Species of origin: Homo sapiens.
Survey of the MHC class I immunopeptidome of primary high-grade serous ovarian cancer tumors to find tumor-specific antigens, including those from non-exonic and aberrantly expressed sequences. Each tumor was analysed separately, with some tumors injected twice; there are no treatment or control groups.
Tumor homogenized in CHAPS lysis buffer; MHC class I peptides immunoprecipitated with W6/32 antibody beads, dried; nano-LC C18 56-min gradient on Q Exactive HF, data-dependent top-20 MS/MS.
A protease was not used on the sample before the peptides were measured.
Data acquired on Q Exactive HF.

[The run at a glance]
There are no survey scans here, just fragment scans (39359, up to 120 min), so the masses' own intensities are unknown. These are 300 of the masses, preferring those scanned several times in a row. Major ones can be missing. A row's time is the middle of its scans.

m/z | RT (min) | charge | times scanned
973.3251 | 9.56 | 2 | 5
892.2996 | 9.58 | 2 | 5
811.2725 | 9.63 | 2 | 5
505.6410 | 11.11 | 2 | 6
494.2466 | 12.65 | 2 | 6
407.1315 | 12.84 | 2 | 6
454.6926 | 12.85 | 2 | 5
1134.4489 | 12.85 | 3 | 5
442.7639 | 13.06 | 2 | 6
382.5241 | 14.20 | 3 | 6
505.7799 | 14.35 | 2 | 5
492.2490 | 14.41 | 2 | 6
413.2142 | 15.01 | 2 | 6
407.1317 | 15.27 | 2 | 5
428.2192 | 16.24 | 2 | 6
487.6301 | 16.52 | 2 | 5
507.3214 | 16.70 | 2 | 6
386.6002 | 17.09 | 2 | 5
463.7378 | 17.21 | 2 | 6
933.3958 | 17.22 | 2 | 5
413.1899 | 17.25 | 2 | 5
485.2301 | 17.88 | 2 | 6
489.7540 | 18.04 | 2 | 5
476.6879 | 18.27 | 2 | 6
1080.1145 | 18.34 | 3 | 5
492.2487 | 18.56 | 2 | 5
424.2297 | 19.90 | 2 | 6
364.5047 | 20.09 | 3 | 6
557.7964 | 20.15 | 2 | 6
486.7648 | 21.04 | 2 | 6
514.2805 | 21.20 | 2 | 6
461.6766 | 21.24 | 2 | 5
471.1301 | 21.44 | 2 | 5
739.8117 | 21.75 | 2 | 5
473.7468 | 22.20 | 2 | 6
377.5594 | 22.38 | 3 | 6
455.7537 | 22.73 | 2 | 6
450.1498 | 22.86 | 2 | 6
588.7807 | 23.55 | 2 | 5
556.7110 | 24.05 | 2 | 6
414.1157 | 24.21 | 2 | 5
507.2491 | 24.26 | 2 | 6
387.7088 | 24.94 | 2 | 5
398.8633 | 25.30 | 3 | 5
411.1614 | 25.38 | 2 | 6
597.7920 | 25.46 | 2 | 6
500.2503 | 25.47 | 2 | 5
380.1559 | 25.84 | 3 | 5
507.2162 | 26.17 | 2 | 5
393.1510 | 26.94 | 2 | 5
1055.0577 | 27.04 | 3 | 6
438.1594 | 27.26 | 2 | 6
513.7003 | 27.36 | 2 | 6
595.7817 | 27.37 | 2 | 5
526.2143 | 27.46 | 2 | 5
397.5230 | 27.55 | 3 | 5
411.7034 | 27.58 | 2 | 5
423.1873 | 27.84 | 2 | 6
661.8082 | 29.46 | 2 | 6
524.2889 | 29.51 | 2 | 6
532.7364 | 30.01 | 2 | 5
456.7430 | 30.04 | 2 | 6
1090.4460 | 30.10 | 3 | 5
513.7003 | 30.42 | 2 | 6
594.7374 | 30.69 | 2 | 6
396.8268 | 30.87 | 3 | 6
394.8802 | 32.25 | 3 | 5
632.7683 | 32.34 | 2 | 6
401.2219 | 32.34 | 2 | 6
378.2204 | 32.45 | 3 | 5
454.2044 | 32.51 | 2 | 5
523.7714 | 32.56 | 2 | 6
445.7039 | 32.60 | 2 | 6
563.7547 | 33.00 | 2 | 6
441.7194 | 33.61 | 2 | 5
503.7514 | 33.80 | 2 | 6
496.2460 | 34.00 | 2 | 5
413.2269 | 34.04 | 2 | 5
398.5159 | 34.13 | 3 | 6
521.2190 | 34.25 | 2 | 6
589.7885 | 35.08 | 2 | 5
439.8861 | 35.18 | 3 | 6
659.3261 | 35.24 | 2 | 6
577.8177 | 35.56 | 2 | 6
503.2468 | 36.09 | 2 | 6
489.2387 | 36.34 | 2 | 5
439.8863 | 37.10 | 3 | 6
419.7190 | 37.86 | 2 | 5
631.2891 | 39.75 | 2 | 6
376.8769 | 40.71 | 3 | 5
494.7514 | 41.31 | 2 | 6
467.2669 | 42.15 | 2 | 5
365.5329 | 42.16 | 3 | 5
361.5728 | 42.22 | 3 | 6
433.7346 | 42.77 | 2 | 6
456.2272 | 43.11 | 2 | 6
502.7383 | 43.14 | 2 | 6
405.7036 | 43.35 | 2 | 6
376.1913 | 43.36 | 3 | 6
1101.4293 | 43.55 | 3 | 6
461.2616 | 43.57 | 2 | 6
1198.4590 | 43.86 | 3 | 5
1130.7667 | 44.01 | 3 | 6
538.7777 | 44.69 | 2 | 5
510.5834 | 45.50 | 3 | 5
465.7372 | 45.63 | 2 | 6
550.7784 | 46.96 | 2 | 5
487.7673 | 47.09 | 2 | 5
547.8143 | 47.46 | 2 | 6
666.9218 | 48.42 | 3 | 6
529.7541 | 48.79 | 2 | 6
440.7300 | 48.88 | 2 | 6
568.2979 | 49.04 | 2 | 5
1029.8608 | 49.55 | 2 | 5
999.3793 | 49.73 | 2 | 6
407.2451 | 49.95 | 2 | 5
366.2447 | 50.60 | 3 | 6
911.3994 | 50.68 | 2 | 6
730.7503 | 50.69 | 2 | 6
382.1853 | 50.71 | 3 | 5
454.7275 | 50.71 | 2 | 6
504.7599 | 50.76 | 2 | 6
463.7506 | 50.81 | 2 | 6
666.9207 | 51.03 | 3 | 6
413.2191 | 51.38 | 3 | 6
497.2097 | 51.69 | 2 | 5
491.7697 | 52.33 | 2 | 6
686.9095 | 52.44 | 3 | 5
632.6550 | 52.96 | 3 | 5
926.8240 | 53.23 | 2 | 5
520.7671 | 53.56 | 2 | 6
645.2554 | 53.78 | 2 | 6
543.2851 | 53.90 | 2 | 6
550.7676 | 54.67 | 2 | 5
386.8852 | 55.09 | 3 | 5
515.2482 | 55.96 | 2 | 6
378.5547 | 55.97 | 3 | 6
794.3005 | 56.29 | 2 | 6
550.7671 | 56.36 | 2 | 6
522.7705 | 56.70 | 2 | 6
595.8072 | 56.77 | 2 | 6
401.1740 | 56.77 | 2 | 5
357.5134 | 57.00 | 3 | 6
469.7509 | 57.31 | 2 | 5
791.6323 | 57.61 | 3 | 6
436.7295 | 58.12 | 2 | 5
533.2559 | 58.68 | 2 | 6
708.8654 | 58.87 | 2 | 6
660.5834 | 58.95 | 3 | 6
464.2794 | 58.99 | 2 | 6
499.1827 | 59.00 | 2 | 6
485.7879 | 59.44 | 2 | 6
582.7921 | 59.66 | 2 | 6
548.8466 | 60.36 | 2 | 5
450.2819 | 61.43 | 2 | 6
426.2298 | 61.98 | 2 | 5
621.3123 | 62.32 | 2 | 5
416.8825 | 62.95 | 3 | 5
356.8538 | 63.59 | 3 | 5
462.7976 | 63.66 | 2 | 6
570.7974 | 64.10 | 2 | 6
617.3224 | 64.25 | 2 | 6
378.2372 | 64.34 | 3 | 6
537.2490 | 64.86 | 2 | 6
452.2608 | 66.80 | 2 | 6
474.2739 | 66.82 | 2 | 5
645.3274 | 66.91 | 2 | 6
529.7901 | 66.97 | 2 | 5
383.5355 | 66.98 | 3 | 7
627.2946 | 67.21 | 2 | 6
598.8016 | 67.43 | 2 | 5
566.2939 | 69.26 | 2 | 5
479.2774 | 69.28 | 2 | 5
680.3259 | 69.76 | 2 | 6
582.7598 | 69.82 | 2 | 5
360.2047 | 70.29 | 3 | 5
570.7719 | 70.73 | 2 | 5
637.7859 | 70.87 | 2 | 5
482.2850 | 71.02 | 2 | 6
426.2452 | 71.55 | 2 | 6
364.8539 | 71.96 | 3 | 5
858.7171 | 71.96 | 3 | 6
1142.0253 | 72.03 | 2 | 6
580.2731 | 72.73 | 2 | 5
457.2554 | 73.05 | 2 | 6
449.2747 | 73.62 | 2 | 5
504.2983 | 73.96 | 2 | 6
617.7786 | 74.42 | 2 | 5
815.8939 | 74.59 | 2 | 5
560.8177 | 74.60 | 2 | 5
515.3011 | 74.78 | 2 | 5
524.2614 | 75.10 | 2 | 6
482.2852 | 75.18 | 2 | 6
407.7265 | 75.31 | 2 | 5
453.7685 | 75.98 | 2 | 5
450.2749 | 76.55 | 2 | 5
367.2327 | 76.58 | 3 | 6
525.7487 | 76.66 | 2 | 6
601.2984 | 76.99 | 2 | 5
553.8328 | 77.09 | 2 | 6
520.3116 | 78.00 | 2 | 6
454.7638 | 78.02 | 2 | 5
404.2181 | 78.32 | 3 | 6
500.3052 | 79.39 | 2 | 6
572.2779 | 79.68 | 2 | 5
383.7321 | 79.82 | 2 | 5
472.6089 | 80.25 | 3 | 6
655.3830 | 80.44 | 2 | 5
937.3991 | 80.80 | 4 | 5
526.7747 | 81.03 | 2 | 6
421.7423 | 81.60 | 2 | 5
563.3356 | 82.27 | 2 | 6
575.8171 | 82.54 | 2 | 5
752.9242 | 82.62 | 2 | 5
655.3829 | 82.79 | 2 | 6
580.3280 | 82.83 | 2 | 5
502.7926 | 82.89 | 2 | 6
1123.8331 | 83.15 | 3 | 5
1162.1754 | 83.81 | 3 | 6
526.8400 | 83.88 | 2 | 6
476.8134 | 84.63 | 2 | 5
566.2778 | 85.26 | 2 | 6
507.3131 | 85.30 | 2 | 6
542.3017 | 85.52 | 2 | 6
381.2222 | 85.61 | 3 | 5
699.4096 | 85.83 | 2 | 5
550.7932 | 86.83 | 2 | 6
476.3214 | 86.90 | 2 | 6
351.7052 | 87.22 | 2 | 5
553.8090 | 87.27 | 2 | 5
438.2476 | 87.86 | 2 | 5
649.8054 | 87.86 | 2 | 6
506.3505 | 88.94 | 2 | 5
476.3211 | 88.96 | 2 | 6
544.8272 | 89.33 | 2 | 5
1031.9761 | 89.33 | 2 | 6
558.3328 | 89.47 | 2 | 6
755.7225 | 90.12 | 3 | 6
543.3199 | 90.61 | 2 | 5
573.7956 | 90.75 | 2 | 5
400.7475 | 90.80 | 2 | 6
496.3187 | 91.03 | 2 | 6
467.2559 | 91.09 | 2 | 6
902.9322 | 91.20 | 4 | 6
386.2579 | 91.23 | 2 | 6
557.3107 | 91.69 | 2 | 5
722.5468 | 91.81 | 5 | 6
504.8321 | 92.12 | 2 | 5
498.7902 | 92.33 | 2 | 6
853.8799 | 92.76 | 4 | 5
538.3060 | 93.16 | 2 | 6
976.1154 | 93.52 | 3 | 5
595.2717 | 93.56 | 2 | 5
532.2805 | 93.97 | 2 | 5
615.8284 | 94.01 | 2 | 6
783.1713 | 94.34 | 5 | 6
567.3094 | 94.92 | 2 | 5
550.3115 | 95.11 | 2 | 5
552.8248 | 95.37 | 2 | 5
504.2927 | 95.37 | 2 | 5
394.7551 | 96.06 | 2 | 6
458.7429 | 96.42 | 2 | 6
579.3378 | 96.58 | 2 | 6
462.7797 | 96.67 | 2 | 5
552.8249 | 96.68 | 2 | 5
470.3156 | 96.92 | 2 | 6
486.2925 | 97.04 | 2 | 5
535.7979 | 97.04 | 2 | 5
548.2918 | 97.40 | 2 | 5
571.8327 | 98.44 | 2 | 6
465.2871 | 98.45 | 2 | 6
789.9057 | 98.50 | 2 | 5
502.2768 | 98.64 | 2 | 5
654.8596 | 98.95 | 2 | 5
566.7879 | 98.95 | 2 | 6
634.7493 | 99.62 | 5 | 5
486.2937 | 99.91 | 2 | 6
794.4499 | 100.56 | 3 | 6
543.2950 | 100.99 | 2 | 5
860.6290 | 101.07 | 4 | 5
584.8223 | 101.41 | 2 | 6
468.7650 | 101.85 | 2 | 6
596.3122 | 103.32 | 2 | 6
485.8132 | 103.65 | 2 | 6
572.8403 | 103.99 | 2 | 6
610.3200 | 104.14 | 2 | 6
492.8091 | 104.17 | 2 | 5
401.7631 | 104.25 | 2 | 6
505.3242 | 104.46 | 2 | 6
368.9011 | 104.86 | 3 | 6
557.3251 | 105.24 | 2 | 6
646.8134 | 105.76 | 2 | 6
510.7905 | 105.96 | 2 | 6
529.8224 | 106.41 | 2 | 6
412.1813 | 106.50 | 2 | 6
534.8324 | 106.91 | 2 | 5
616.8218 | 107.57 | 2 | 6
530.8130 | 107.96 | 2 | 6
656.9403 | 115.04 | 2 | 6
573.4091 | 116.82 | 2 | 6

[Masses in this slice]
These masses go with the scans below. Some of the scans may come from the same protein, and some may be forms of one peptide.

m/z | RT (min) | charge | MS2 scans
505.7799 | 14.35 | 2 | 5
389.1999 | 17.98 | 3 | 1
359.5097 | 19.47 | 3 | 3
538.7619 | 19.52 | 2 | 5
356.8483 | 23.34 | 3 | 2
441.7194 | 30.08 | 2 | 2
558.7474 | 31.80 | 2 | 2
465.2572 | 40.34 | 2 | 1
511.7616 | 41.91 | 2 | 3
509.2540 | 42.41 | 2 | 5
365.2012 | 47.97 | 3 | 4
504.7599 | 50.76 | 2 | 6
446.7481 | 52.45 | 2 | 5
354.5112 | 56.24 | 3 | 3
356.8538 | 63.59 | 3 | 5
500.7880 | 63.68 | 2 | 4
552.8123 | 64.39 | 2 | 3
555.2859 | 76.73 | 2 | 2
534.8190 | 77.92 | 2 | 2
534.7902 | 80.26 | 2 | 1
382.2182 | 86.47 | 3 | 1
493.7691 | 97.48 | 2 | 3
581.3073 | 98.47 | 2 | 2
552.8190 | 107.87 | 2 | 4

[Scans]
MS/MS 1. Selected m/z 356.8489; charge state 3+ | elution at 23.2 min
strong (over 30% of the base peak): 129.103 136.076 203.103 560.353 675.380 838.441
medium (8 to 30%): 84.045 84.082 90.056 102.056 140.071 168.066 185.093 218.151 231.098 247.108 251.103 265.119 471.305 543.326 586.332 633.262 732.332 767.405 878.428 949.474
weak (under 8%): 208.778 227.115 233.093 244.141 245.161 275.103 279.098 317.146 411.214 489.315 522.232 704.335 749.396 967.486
Rank 1: TEYDSRVKA 99%
Source protein: 26S proteasome regulatory subunit 6A (PSMC3, P17980)
Ions assigned: 84.045 imm E-H2O; 84.082 imm K-NH3; 90.056 y(1); 102.056 imm E; 136.076 imm Y; 203.103 a(2); 218.151 y(2); 231.098 b(2); 244.141 SR internal; 251.103 YD-CO internal; 279.098 YD internal; 411.214 y(7)-NH3 2+; 471.305 SRVK internal; 522.232 YDSR internal; 543.326 y(5)-NH3; 560.353 y(5); 675.380 y(6); 838.441 y(7); 949.474 y(8)-H2O; 967.486 y(8)

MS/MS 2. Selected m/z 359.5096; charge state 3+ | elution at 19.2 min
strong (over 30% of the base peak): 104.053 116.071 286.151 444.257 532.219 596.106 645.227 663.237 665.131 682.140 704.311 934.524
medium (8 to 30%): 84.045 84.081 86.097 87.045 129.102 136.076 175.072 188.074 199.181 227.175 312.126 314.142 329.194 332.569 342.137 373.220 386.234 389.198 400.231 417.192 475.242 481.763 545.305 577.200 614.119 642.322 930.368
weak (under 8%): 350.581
Rank 1: REMDTARTP 99%
Source protein: Cleavage and polyadenylation specificity factor subunit 6 (CPSF6, Q16630)
Ions assigned: 84.045 imm E-H2O; 104.053 imm M; 116.071 y(1); 286.151 b(2); 329.194 TAR internal; 373.220 y(3); 389.198 a(3); 417.192 b(3); 444.257 y(4); 532.219 b(4); 545.305 y(5); 642.322 y(6)-H2O; 704.311 b(6)

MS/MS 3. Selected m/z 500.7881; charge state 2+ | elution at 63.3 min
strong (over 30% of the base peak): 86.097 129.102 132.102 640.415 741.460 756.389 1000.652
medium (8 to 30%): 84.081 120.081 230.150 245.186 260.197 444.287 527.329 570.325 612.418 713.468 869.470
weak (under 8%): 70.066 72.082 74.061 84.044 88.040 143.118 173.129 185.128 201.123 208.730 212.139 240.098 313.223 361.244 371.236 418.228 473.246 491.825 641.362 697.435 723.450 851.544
Rank 1: KAIEQADLL 98%
Source protein: AP-1 complex subunit sigma-1A (AP1S1, P61966) (or a close relative)
Ions assigned: 84.044 imm E-H2O; 84.081 imm K-NH3; 86.097 imm L/I; 88.040 imm D; 132.102 y(1); 245.186 y(2); 313.223 b(3); 570.325 b(5); 641.362 b(6); 756.389 b(7); 869.470 b(8)

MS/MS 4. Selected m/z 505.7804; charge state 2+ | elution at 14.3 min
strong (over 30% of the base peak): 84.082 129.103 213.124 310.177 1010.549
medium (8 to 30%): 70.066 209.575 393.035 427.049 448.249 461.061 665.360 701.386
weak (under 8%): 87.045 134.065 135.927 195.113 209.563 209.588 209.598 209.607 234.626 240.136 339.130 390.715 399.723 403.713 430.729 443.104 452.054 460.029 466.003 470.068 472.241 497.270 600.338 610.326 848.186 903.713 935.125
Rank 1: KEVDKTPPP 99%
Source protein: Ankyrin repeat and SAM domain-containing protein 1A (ANKS1A, Q92625)
Ions assigned: 70.066 imm P; 84.082 imm K-NH3; 195.113 y(2)-H2O; 213.124 y(2); 240.136 b(2)-H2O; 310.177 y(3); 390.715 b(7)-H2O 2+; 399.723 b(7) 2+; 448.249 b(8) 2+; 472.241 b(4); 497.270 prec-NH3 2+; 600.338 b(5); 701.386 b(6); 1010.549 prec

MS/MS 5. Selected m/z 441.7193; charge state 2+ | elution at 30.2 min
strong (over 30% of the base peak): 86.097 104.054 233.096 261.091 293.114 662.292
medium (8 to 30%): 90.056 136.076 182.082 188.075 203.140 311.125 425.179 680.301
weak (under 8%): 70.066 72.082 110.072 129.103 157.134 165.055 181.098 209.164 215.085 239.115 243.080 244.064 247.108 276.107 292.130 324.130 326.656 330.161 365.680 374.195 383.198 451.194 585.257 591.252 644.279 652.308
Rank 1: GEHTPSALA 99%
Source protein: Fructose-bisphosphate aldolase A (ALDOA, P04075)
Ions assigned: 70.066 imm P; 86.097 imm L/I; 90.056 y(1); 110.072 imm H; 203.140 y(2); 324.130 b(3); 425.179 b(4); 591.252 b(6)-H2O; 652.308 a(7); 662.292 b(7)-H2O; 680.301 b(7)

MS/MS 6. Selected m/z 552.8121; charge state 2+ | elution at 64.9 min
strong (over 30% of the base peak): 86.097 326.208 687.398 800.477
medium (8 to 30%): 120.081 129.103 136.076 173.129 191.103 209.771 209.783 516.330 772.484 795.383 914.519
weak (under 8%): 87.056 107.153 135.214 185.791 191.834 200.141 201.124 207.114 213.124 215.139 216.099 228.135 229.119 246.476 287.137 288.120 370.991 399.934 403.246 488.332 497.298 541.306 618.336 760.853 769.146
Rank 1: RVFIGNLNTA 99%
Source protein: RNA-binding protein Raly (RALY, Q9UKM9) (or a close relative)
Ions assigned: 86.097 imm L/I; 87.056 imm N; 120.081 imm F; 191.103 y(2); 200.141 NL-CO internal; 216.099 NT internal; 228.135 NL internal; 287.137 y(3)-H2O; 288.120 y(3)-NH3; 403.246 b(3); 488.332 a(4); 516.330 b(4); 687.398 b(6); 772.484 a(7); 800.477 b(7); 914.519 b(8)

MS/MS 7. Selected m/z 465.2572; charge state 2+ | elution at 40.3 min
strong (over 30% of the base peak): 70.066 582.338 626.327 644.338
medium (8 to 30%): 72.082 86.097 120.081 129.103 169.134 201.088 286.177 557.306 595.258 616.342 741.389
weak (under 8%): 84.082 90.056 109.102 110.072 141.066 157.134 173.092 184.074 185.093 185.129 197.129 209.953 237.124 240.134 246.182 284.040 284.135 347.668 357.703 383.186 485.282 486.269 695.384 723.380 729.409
Rank 1: ALSERSPVA 98%
Source protein: E3 ubiquitin-protein ligase TTC3 (TTC3, P53804)
Ions assigned: 70.066 imm P; 72.082 imm V; 86.097 imm L/I; 90.056 y(1); 157.134 a(2); 169.134 PV-CO internal; 185.093 SP internal; 185.129 b(2); 197.129 PV internal; 286.177 y(3); 486.269 LSER internal; 557.306 b(5); 616.342 a(6); 626.327 b(6)-H2O; 644.338 b(6); 723.380 b(7)-H2O; 741.389 b(7)

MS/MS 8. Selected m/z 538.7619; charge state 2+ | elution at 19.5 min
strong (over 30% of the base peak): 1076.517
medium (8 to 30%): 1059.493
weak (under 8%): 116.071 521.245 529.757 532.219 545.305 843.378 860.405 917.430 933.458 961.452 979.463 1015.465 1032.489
The same neutral mass as scan 2, at another charge and at about the same time. Shared peaks include that scan's b(4), y(1) and y(5).
Rank 1: REMDTARTP 90%
Source protein: Cleavage and polyadenylation specificity factor subunit 6 (CPSF6, Q16630)
Ions assigned: 116.071 y(1); 529.757 prec-H2O 2+; 532.219 b(4); 545.305 y(5); 843.378 b(7)-NH3; 860.405 b(7); 933.458 a(8); 961.452 b(8); 1076.517 prec

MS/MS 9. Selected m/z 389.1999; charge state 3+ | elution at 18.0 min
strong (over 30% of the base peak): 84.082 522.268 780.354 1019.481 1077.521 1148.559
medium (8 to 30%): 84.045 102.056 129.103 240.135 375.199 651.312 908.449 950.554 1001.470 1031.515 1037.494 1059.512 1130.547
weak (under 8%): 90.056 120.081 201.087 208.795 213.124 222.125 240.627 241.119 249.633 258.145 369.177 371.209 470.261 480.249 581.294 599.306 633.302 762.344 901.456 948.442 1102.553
Rank 1: KEKEEFREA 99%
Source protein: Serine/threonine-protein kinase MARK2 (MARK2, Q7KZI7)
Ions assigned: 84.045 imm E-H2O; 84.082 imm K-NH3; 90.056 y(1); 102.056 imm E; 120.081 imm F; 201.087 y(2)-H2O; 240.135 b(2)-H2O; 241.119 b(2)-NH3; 249.633 b(4)-NH3 2+; 258.145 b(2); 375.199 y(3); 522.268 y(4); 633.302 y(5)-H2O; 651.312 y(5); 762.344 y(6)-H2O; 780.354 y(6); 908.449 y(7); 1019.481 y(8)-H2O; 1037.494 y(8); 1059.512 b(8)-NH3

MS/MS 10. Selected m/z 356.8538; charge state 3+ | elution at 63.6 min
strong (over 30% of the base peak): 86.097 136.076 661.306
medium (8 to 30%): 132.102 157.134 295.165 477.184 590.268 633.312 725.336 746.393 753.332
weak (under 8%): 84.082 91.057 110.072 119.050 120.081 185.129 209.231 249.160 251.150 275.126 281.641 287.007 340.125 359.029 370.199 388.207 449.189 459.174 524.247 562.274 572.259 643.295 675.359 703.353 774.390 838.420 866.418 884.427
Rank 1: ALSDHHIYL 99%
Source protein: Fructose-bisphosphate aldolase A (ALDOA, P04075)
Ions assigned: 86.097 imm L/I; 110.072 imm H; 132.102 y(1); 136.076 imm Y; 157.134 a(2); 185.129 b(2); 251.150 HI internal; 275.126 HH internal; 295.165 y(2); 340.125 SDH internal; 388.207 HHI internal; 477.184 SDHH internal; 524.247 b(5); 633.312 a(6); 643.295 b(6)-H2O; 661.306 b(6); 746.393 a(7); 774.390 b(7); 866.418 y(7)-H2O; 884.427 y(7)

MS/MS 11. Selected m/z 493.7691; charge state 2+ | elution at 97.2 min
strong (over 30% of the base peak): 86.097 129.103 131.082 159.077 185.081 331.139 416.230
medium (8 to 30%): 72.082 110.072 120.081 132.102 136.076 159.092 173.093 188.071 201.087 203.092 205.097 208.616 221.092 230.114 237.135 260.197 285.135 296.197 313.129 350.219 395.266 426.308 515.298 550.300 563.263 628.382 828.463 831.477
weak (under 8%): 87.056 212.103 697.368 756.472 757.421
Rank 1: SAAELVHFL 99%
Source protein: Epidermal growth factor receptor kinase substrate 8-like protein 2 (EPS8L2, Q9H6S3)
Ions assigned: 72.082 imm V; 86.097 imm L/I; 110.072 imm H; 120.081 imm F; 131.082 a(2); 132.102 y(1); 159.077 b(2); 173.093 AE-CO internal; 201.087 AE internal; 212.103 b(3)-H2O; 230.114 b(3); 237.135 VH internal; 285.135 HF internal; 350.219 LVH internal; 416.230 y(3); 515.298 y(4); 628.382 y(5); 757.421 y(6); 828.463 y(7)

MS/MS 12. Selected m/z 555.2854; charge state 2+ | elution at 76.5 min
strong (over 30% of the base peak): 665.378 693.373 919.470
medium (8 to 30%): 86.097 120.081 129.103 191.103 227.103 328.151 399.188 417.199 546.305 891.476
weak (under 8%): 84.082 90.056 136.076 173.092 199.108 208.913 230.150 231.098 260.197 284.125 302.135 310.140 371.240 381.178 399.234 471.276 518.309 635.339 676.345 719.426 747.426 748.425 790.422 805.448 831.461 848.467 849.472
Rank 1: REIFFPETA 99%
Source protein: Phosphomannomutase 1 (PMM1, Q92871)
Ions assigned: 86.097 imm L/I; 90.056 y(1); 120.081 imm F; 173.092 y(2)-H2O; 191.103 y(2); 199.108 PE-CO internal; 227.103 PE internal; 231.098 ET internal; 302.135 y(3)-H2O; 310.140 PET-H2O internal; 328.151 PET internal; 371.240 a(3); 399.188 y(4)-H2O; 399.234 b(3); 417.199 y(4); 518.309 a(4); 546.305 b(4); 665.378 a(5); 676.345 b(5)-NH3; 693.373 b(5); 790.422 b(6); 891.476 a(7); 919.470 b(7)

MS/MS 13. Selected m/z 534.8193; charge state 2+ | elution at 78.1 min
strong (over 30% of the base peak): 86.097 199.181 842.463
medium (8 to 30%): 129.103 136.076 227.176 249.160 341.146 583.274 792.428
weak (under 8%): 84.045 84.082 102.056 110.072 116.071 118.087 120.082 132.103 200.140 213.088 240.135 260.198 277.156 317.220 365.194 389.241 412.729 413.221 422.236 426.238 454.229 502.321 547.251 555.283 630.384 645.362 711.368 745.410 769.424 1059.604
Rank 1: LLPDQIEKL 99%
Source protein: Oxidation resistance protein 1 (OXR1, Q8N573)
Ions assigned: 84.045 imm E-H2O; 84.082 imm K-NH3; 86.097 imm L/I; 102.056 imm E; 132.103 y(1); 199.181 a(2); 213.088 PD internal; 227.176 b(2); 260.198 y(2); 341.146 PDQ internal; 389.241 y(3); 412.729 y(7)-H2O 2+; 413.221 y(7)-NH3 2+; 454.229 LPDQ internal; 502.321 y(4); 583.274 PDQIE internal; 630.384 y(5); 711.368 PDQIEK internal; 745.410 y(6); 842.463 y(7)

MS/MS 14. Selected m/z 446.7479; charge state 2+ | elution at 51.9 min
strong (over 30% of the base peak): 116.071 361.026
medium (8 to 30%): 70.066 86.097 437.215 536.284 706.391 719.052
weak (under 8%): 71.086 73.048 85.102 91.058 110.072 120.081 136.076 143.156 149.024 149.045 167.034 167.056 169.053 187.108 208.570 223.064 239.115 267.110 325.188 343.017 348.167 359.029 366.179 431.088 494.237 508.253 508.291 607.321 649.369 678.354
Rank 1: HEVAVLGAP 99%
Source protein: Interferon-induced transmembrane protein 3 (IFITM3, Q01628)
Ions assigned: 70.066 imm P; 86.097 imm L/I; 110.072 imm H; 116.071 y(1); 187.108 y(2); 239.115 a(2); 267.110 b(2); 325.188 b(6) 2+; 348.167 b(3)-H2O; 366.179 b(3); 437.215 b(4); 508.291 a(5); 536.284 b(5); 649.369 b(6); 706.391 b(7)

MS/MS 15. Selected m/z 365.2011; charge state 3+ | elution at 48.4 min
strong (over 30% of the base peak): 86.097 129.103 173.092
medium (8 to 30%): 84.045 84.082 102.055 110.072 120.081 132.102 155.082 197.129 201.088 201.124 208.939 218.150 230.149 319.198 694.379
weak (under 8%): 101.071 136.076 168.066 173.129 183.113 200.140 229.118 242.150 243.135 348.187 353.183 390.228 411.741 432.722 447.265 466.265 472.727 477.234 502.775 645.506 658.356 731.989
Rank 1: AEAKDLFTKA 99%
Source protein: Disheveled-associated activator of morphogenesis 1 (DAAM1, Q9Y4D1)
Ions assigned: 84.045 imm E-H2O; 84.082 imm K-NH3; 86.097 imm L/I; 102.055 imm E; 120.081 imm F; 173.092 a(2); 200.140 y(2)-H2O; 201.088 b(2); 201.124 y(2)-NH3; 218.150 y(2); 229.118 DL internal; 230.149 TK internal; 319.198 y(3); 411.741 y(7) 2+; 466.265 y(4); 477.234 DLFT internal; 502.775 b(9) 2+; 694.379 y(6)

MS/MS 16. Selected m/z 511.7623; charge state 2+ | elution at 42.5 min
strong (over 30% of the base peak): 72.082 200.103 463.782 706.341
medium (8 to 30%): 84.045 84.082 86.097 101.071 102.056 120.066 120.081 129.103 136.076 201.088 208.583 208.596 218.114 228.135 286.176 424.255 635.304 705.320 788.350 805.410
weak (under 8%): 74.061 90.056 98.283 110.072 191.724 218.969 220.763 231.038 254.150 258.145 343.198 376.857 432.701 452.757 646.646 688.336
Rank 1: KEYDVAVQA 99%
Source protein: Cohesin subunit SA-2 (STAG2, Q8N3U4)
Ions assigned: 72.082 imm V; 84.045 imm E-H2O; 84.082 imm K-NH3; 90.056 y(1); 101.071 imm Q; 102.056 imm E; 136.076 imm Y; 200.103 y(2)-H2O; 201.088 y(2)-NH3; 218.114 y(2); 258.145 b(2); 635.304 b(5); 688.336 b(6)-H2O; 706.341 b(6); 805.410 b(7)

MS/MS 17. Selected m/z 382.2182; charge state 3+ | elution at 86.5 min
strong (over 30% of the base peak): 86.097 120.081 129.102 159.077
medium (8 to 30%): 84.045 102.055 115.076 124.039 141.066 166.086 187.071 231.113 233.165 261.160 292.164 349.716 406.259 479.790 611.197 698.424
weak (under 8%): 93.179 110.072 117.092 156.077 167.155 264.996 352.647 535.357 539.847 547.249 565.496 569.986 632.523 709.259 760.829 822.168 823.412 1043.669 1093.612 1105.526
Rank 1: GEFLYKKLF 99%
Source protein: Cohesin subunit SA-2 (STAG2, Q8N3U4)
Ions assigned: 84.045 imm E-H2O; 86.097 imm L/I; 102.055 imm E; 120.081 imm F; 159.077 a(2); 166.086 y(1); 187.071 b(2); 261.160 y(2)-H2O; 292.164 YK internal; 349.716 y(5) 2+; 406.259 y(6) 2+; 479.790 y(7) 2+; 535.357 y(4); 698.424 y(5)

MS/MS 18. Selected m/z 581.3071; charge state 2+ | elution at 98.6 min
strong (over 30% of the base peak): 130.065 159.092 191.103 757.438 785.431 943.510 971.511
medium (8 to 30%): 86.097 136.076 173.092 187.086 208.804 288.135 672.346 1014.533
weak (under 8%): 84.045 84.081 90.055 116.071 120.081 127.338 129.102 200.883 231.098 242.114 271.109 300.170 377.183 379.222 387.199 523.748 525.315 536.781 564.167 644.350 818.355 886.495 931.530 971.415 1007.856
Rank 1: TERVWLWTA 99%
Source protein: E3 SUMO-protein ligase RanBP2 (RANBP2, P49792)
Ions assigned: 84.045 imm E-H2O; 86.097 imm L/I; 90.055 y(1); 159.092 imm W; 173.092 y(2)-H2O; 191.103 y(2); 231.098 b(2); 288.135 WT internal; 300.170 WL internal; 377.183 y(3); 387.199 b(3); 536.781 b(8) 2+; 644.350 a(5); 672.346 b(5); 757.438 a(6); 785.431 b(6); 943.510 a(7); 971.511 b(7)

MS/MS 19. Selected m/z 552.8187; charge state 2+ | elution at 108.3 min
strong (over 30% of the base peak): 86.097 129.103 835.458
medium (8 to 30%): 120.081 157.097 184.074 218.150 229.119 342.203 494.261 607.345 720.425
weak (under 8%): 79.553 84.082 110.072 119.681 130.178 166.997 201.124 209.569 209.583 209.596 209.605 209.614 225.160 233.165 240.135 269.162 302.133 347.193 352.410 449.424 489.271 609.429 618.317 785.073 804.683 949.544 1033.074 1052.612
Rank 1: GVIDLIFEKA 99%
Source protein: Eukaryotic translation initiation factor 4 gamma 1 (EIF4G1, Q04637)
Ions assigned: 84.082 imm K-NH3; 86.097 imm L/I; 120.081 imm F; 129.103 a(2); 157.097 b(2); 201.124 y(2)-NH3; 218.150 y(2); 229.119 ID internal; 342.203 IDL internal; 347.193 y(3); 489.271 DLIF internal; 494.261 y(4); 607.345 y(5); 720.425 y(6); 835.458 y(7)

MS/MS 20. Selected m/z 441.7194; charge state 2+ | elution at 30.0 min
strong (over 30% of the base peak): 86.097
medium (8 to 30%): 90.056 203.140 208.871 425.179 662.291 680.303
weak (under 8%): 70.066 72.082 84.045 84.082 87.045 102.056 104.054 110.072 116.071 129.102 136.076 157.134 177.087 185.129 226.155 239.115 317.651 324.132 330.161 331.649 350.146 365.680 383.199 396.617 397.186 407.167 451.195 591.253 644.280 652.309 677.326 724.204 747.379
Same precursor as scan 5 and at about the same time. Shared peaks include that scan's b(3), b(4), b(7), y(1) and y(2).
Rank 1: GEHTPSALA 98%
Source protein: Fructose-bisphosphate aldolase A (ALDOA, P04075)
Ions assigned: 70.066 imm P; 84.045 imm E-H2O; 86.097 imm L/I; 90.056 y(1); 102.056 imm E; 110.072 imm H; 185.129 y(2)-H2O; 203.140 y(2); 239.115 HT internal; 324.132 b(3); 331.649 b(7)-H2O 2+; 397.186 a(4); 407.167 b(4)-H2O; 425.179 b(4); 591.253 b(6)-H2O; 652.309 a(7); 662.291 b(7)-H2O; 680.303 b(7)

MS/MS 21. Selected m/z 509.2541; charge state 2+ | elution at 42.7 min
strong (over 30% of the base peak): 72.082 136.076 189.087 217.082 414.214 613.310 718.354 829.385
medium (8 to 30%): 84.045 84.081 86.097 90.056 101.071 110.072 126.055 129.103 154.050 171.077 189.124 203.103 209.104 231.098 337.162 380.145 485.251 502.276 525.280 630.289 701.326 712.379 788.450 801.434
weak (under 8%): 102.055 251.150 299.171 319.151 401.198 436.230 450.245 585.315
Rank 1: SEYIHAQVA 99%
Source protein: Peptidyl-prolyl cis-trans isomerase FKBP9 (FKBP9, O95302) (or a close relative)
Ions assigned: 72.082 imm V; 84.045 imm E-H2O; 86.097 imm L/I; 90.056 y(1); 101.071 imm Q; 102.055 imm E; 110.072 imm H; 136.076 imm Y; 189.087 a(2); 189.124 y(2); 209.104 HA internal; 217.082 b(2); 251.150 IH internal; 299.171 y(3)-H2O; 337.162 HAQ internal; 380.145 b(3); 414.214 YIH internal; 436.230 HAQV internal; 450.245 IHAQ internal; 485.251 YIHA internal; 525.280 y(5); 630.289 b(5); 701.326 b(6); 829.385 b(7)

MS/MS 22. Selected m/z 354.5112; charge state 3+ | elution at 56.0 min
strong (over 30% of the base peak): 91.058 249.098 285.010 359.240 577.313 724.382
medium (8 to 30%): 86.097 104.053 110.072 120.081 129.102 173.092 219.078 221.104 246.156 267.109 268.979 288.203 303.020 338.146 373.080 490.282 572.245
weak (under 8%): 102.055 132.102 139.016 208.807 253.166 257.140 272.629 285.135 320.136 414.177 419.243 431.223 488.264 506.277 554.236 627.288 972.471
Rank 1: AEHFSMIRA 99%
Source protein: RNA-binding E3 ubiquitin-protein ligase MEX3C (MEX3C, Q5U5Q3) (or a close relative)
Ions assigned: 86.097 imm L/I; 102.055 imm E; 104.053 imm M; 110.072 imm H; 120.081 imm F; 173.092 a(2); 219.078 SM internal; 246.156 y(2); 249.098 EH-H2O internal; 257.140 HF-CO internal; 267.109 EH internal; 285.135 HF internal; 320.136 b(3)-H2O; 338.146 b(3); 359.240 y(3); 414.177 EHF internal; 431.223 y(7) 2+; 488.264 SMIR internal; 490.282 y(4); 554.236 b(5)-H2O; 572.245 b(5); 577.313 y(5); 724.382 y(6); 972.471 b(8)

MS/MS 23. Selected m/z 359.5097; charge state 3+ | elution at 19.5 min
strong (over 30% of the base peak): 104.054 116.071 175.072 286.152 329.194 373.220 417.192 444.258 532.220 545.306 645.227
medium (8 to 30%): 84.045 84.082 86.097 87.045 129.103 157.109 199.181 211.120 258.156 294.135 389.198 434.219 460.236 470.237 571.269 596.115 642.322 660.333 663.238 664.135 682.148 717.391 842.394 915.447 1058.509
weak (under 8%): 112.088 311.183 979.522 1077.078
The same precursor as scan 2 and at about the same time. The peaks in common include that scan's b(2), b(3), b(4), y(1), y(3), y(4) and y(5).
Rank 1: REMDTARTP 99%
Source protein: Cleavage and polyadenylation specificity factor subunit 6 (CPSF6, Q16630)
Ions assigned: 84.045 imm E-H2O; 104.054 imm M; 112.088 imm R-NH3; 116.071 y(1); 258.156 a(2); 286.152 b(2); 311.183 TAR-H2O internal; 329.194 TAR internal; 373.220 y(3); 389.198 a(3); 417.192 b(3); 444.258 y(4); 532.220 b(4); 545.306 y(5); 642.322 y(6)-H2O; 660.333 y(6); 842.394 b(7)-H2O

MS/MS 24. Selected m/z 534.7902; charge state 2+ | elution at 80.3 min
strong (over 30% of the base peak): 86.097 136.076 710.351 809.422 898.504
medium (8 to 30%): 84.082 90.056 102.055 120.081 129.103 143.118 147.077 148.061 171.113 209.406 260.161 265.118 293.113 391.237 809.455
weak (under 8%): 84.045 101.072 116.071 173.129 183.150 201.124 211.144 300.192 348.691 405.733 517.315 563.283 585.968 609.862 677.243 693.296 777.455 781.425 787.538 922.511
Rank 1: KEYAAFVLGA 99%
Source protein: Nucleotide exchange factor SIL1 (SIL1, Q9H173)
Ions assigned: 84.045 imm E-H2O; 84.082 imm K-NH3; 86.097 imm L/I; 90.056 y(1); 102.055 imm E; 120.081 imm F; 136.076 imm Y; 143.118 LG-CO internal; 147.077 y(2); 171.113 LG internal; 260.161 y(3); 265.118 EY-CO internal; 293.113 EY internal; 563.283 b(5); 710.351 b(6); 781.425 a(7); 809.422 b(7); 922.511 b(8)

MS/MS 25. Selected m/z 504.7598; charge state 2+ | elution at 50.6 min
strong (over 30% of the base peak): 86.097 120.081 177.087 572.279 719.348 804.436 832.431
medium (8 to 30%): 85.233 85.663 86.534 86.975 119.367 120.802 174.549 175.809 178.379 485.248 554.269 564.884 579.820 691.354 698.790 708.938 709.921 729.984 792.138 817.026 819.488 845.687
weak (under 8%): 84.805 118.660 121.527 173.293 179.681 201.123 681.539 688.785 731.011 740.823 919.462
Rank 1: REAQSFISA 99%
Source protein: Splicing regulatory glutamine/lysine-rich protein 1 (SREK1, Q8WXA9)
Ions assigned: 86.097 imm L/I; 120.081 imm F; 177.087 y(2); 201.123 IS internal; 485.248 b(4); 554.269 b(5)-H2O; 572.279 b(5); 691.354 a(6); 719.348 b(6); 804.436 a(7); 832.431 b(7); 919.462 b(8)

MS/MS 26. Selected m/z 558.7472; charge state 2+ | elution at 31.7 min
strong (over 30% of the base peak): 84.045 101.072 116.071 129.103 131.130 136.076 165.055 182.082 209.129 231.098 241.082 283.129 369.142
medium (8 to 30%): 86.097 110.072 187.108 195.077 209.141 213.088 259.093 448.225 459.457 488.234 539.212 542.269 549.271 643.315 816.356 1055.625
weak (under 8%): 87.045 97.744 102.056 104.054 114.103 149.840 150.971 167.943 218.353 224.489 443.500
Rank 1: EEQSTKMTY 95%
Source protein: Signal transducer and activator of transcription 4 (STAT4, Q14765)
Ions assigned: 84.045 imm E-H2O; 101.072 imm Q; 102.056 a(1); 104.054 imm M; 136.076 imm Y; 182.082 y(1); 231.098 a(2); 241.082 b(2)-H2O; 259.093 b(2); 283.129 y(2); 369.142 b(3)-H2O; 448.225 STKM internal; 542.269 y(4); 643.315 y(5); 816.356 b(7)-H2O

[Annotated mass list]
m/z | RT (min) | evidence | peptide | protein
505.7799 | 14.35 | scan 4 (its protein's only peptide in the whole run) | KEVDKTPPP | ANKS1A (rests on one peptide)
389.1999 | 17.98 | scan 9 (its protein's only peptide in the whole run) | KEKEEFREA | MARK2 (rests on one peptide)
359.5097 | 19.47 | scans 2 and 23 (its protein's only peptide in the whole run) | REMDTARTP | CPSF6 (rests on one peptide)
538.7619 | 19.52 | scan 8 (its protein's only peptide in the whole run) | REMDTARTP | CPSF6 (rests on one peptide)
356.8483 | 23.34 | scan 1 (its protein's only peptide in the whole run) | TEYDSRVKA | PSMC3 (rests on one peptide)
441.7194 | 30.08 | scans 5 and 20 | GEHTPSALA | ALDOA
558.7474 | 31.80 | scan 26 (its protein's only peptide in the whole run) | EEQSTKMTY | STAT4 (rests on one peptide)
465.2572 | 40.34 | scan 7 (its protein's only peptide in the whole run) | ALSERSPVA | TTC3 (rests on one peptide)
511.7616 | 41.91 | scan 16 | KEYDVAVQA | STAG2
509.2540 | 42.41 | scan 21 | SEYIHAQVA | FKBP9 (or a close relative)
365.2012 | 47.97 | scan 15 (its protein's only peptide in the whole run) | AEAKDLFTKA | DAAM1 (rests on one peptide)
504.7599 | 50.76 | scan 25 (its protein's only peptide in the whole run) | REAQSFISA | SREK1 (rests on one peptide)
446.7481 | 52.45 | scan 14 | HEVAVLGAP | IFITM3
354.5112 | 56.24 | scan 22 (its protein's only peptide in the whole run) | AEHFSMIRA | MEX3C (or a close relative) (rests on one peptide)
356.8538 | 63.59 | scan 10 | ALSDHHIYL | ALDOA
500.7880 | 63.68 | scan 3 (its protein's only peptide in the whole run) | KAIEQADLL | AP1S1 (or a close relative) (rests on one peptide)
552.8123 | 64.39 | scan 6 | RVFIGNLNTA | RALY (or a close relative)
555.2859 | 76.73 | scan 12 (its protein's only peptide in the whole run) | REIFFPETA | PMM1 (rests on one peptide)
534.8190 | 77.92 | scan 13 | LLPDQIEKL | OXR1
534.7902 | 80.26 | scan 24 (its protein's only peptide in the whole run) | KEYAAFVLGA | SIL1 (rests on one peptide)
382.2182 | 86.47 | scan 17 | GEFLYKKLF | STAG2
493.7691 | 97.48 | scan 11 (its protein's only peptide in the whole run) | SAAELVHFL | EPS8L2 (rests on one peptide)
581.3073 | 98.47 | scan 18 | TERVWLWTA | RANBP2
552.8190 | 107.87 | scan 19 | GVIDLIFEKA | EIF4G1

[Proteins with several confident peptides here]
- Scans 5, 10 and 20: 2 peptides of Fructose-bisphosphate aldolase A (ALDOA, P04075). These scans cover residues 155-163 and 216-224 of its 364 residues.
- Scans 16 and 17: 2 peptides of Cohesin subunit SA-2 (STAG2, Q8N3U4). These scans cover residues 382-390 and 429-437 of its 1231 residues.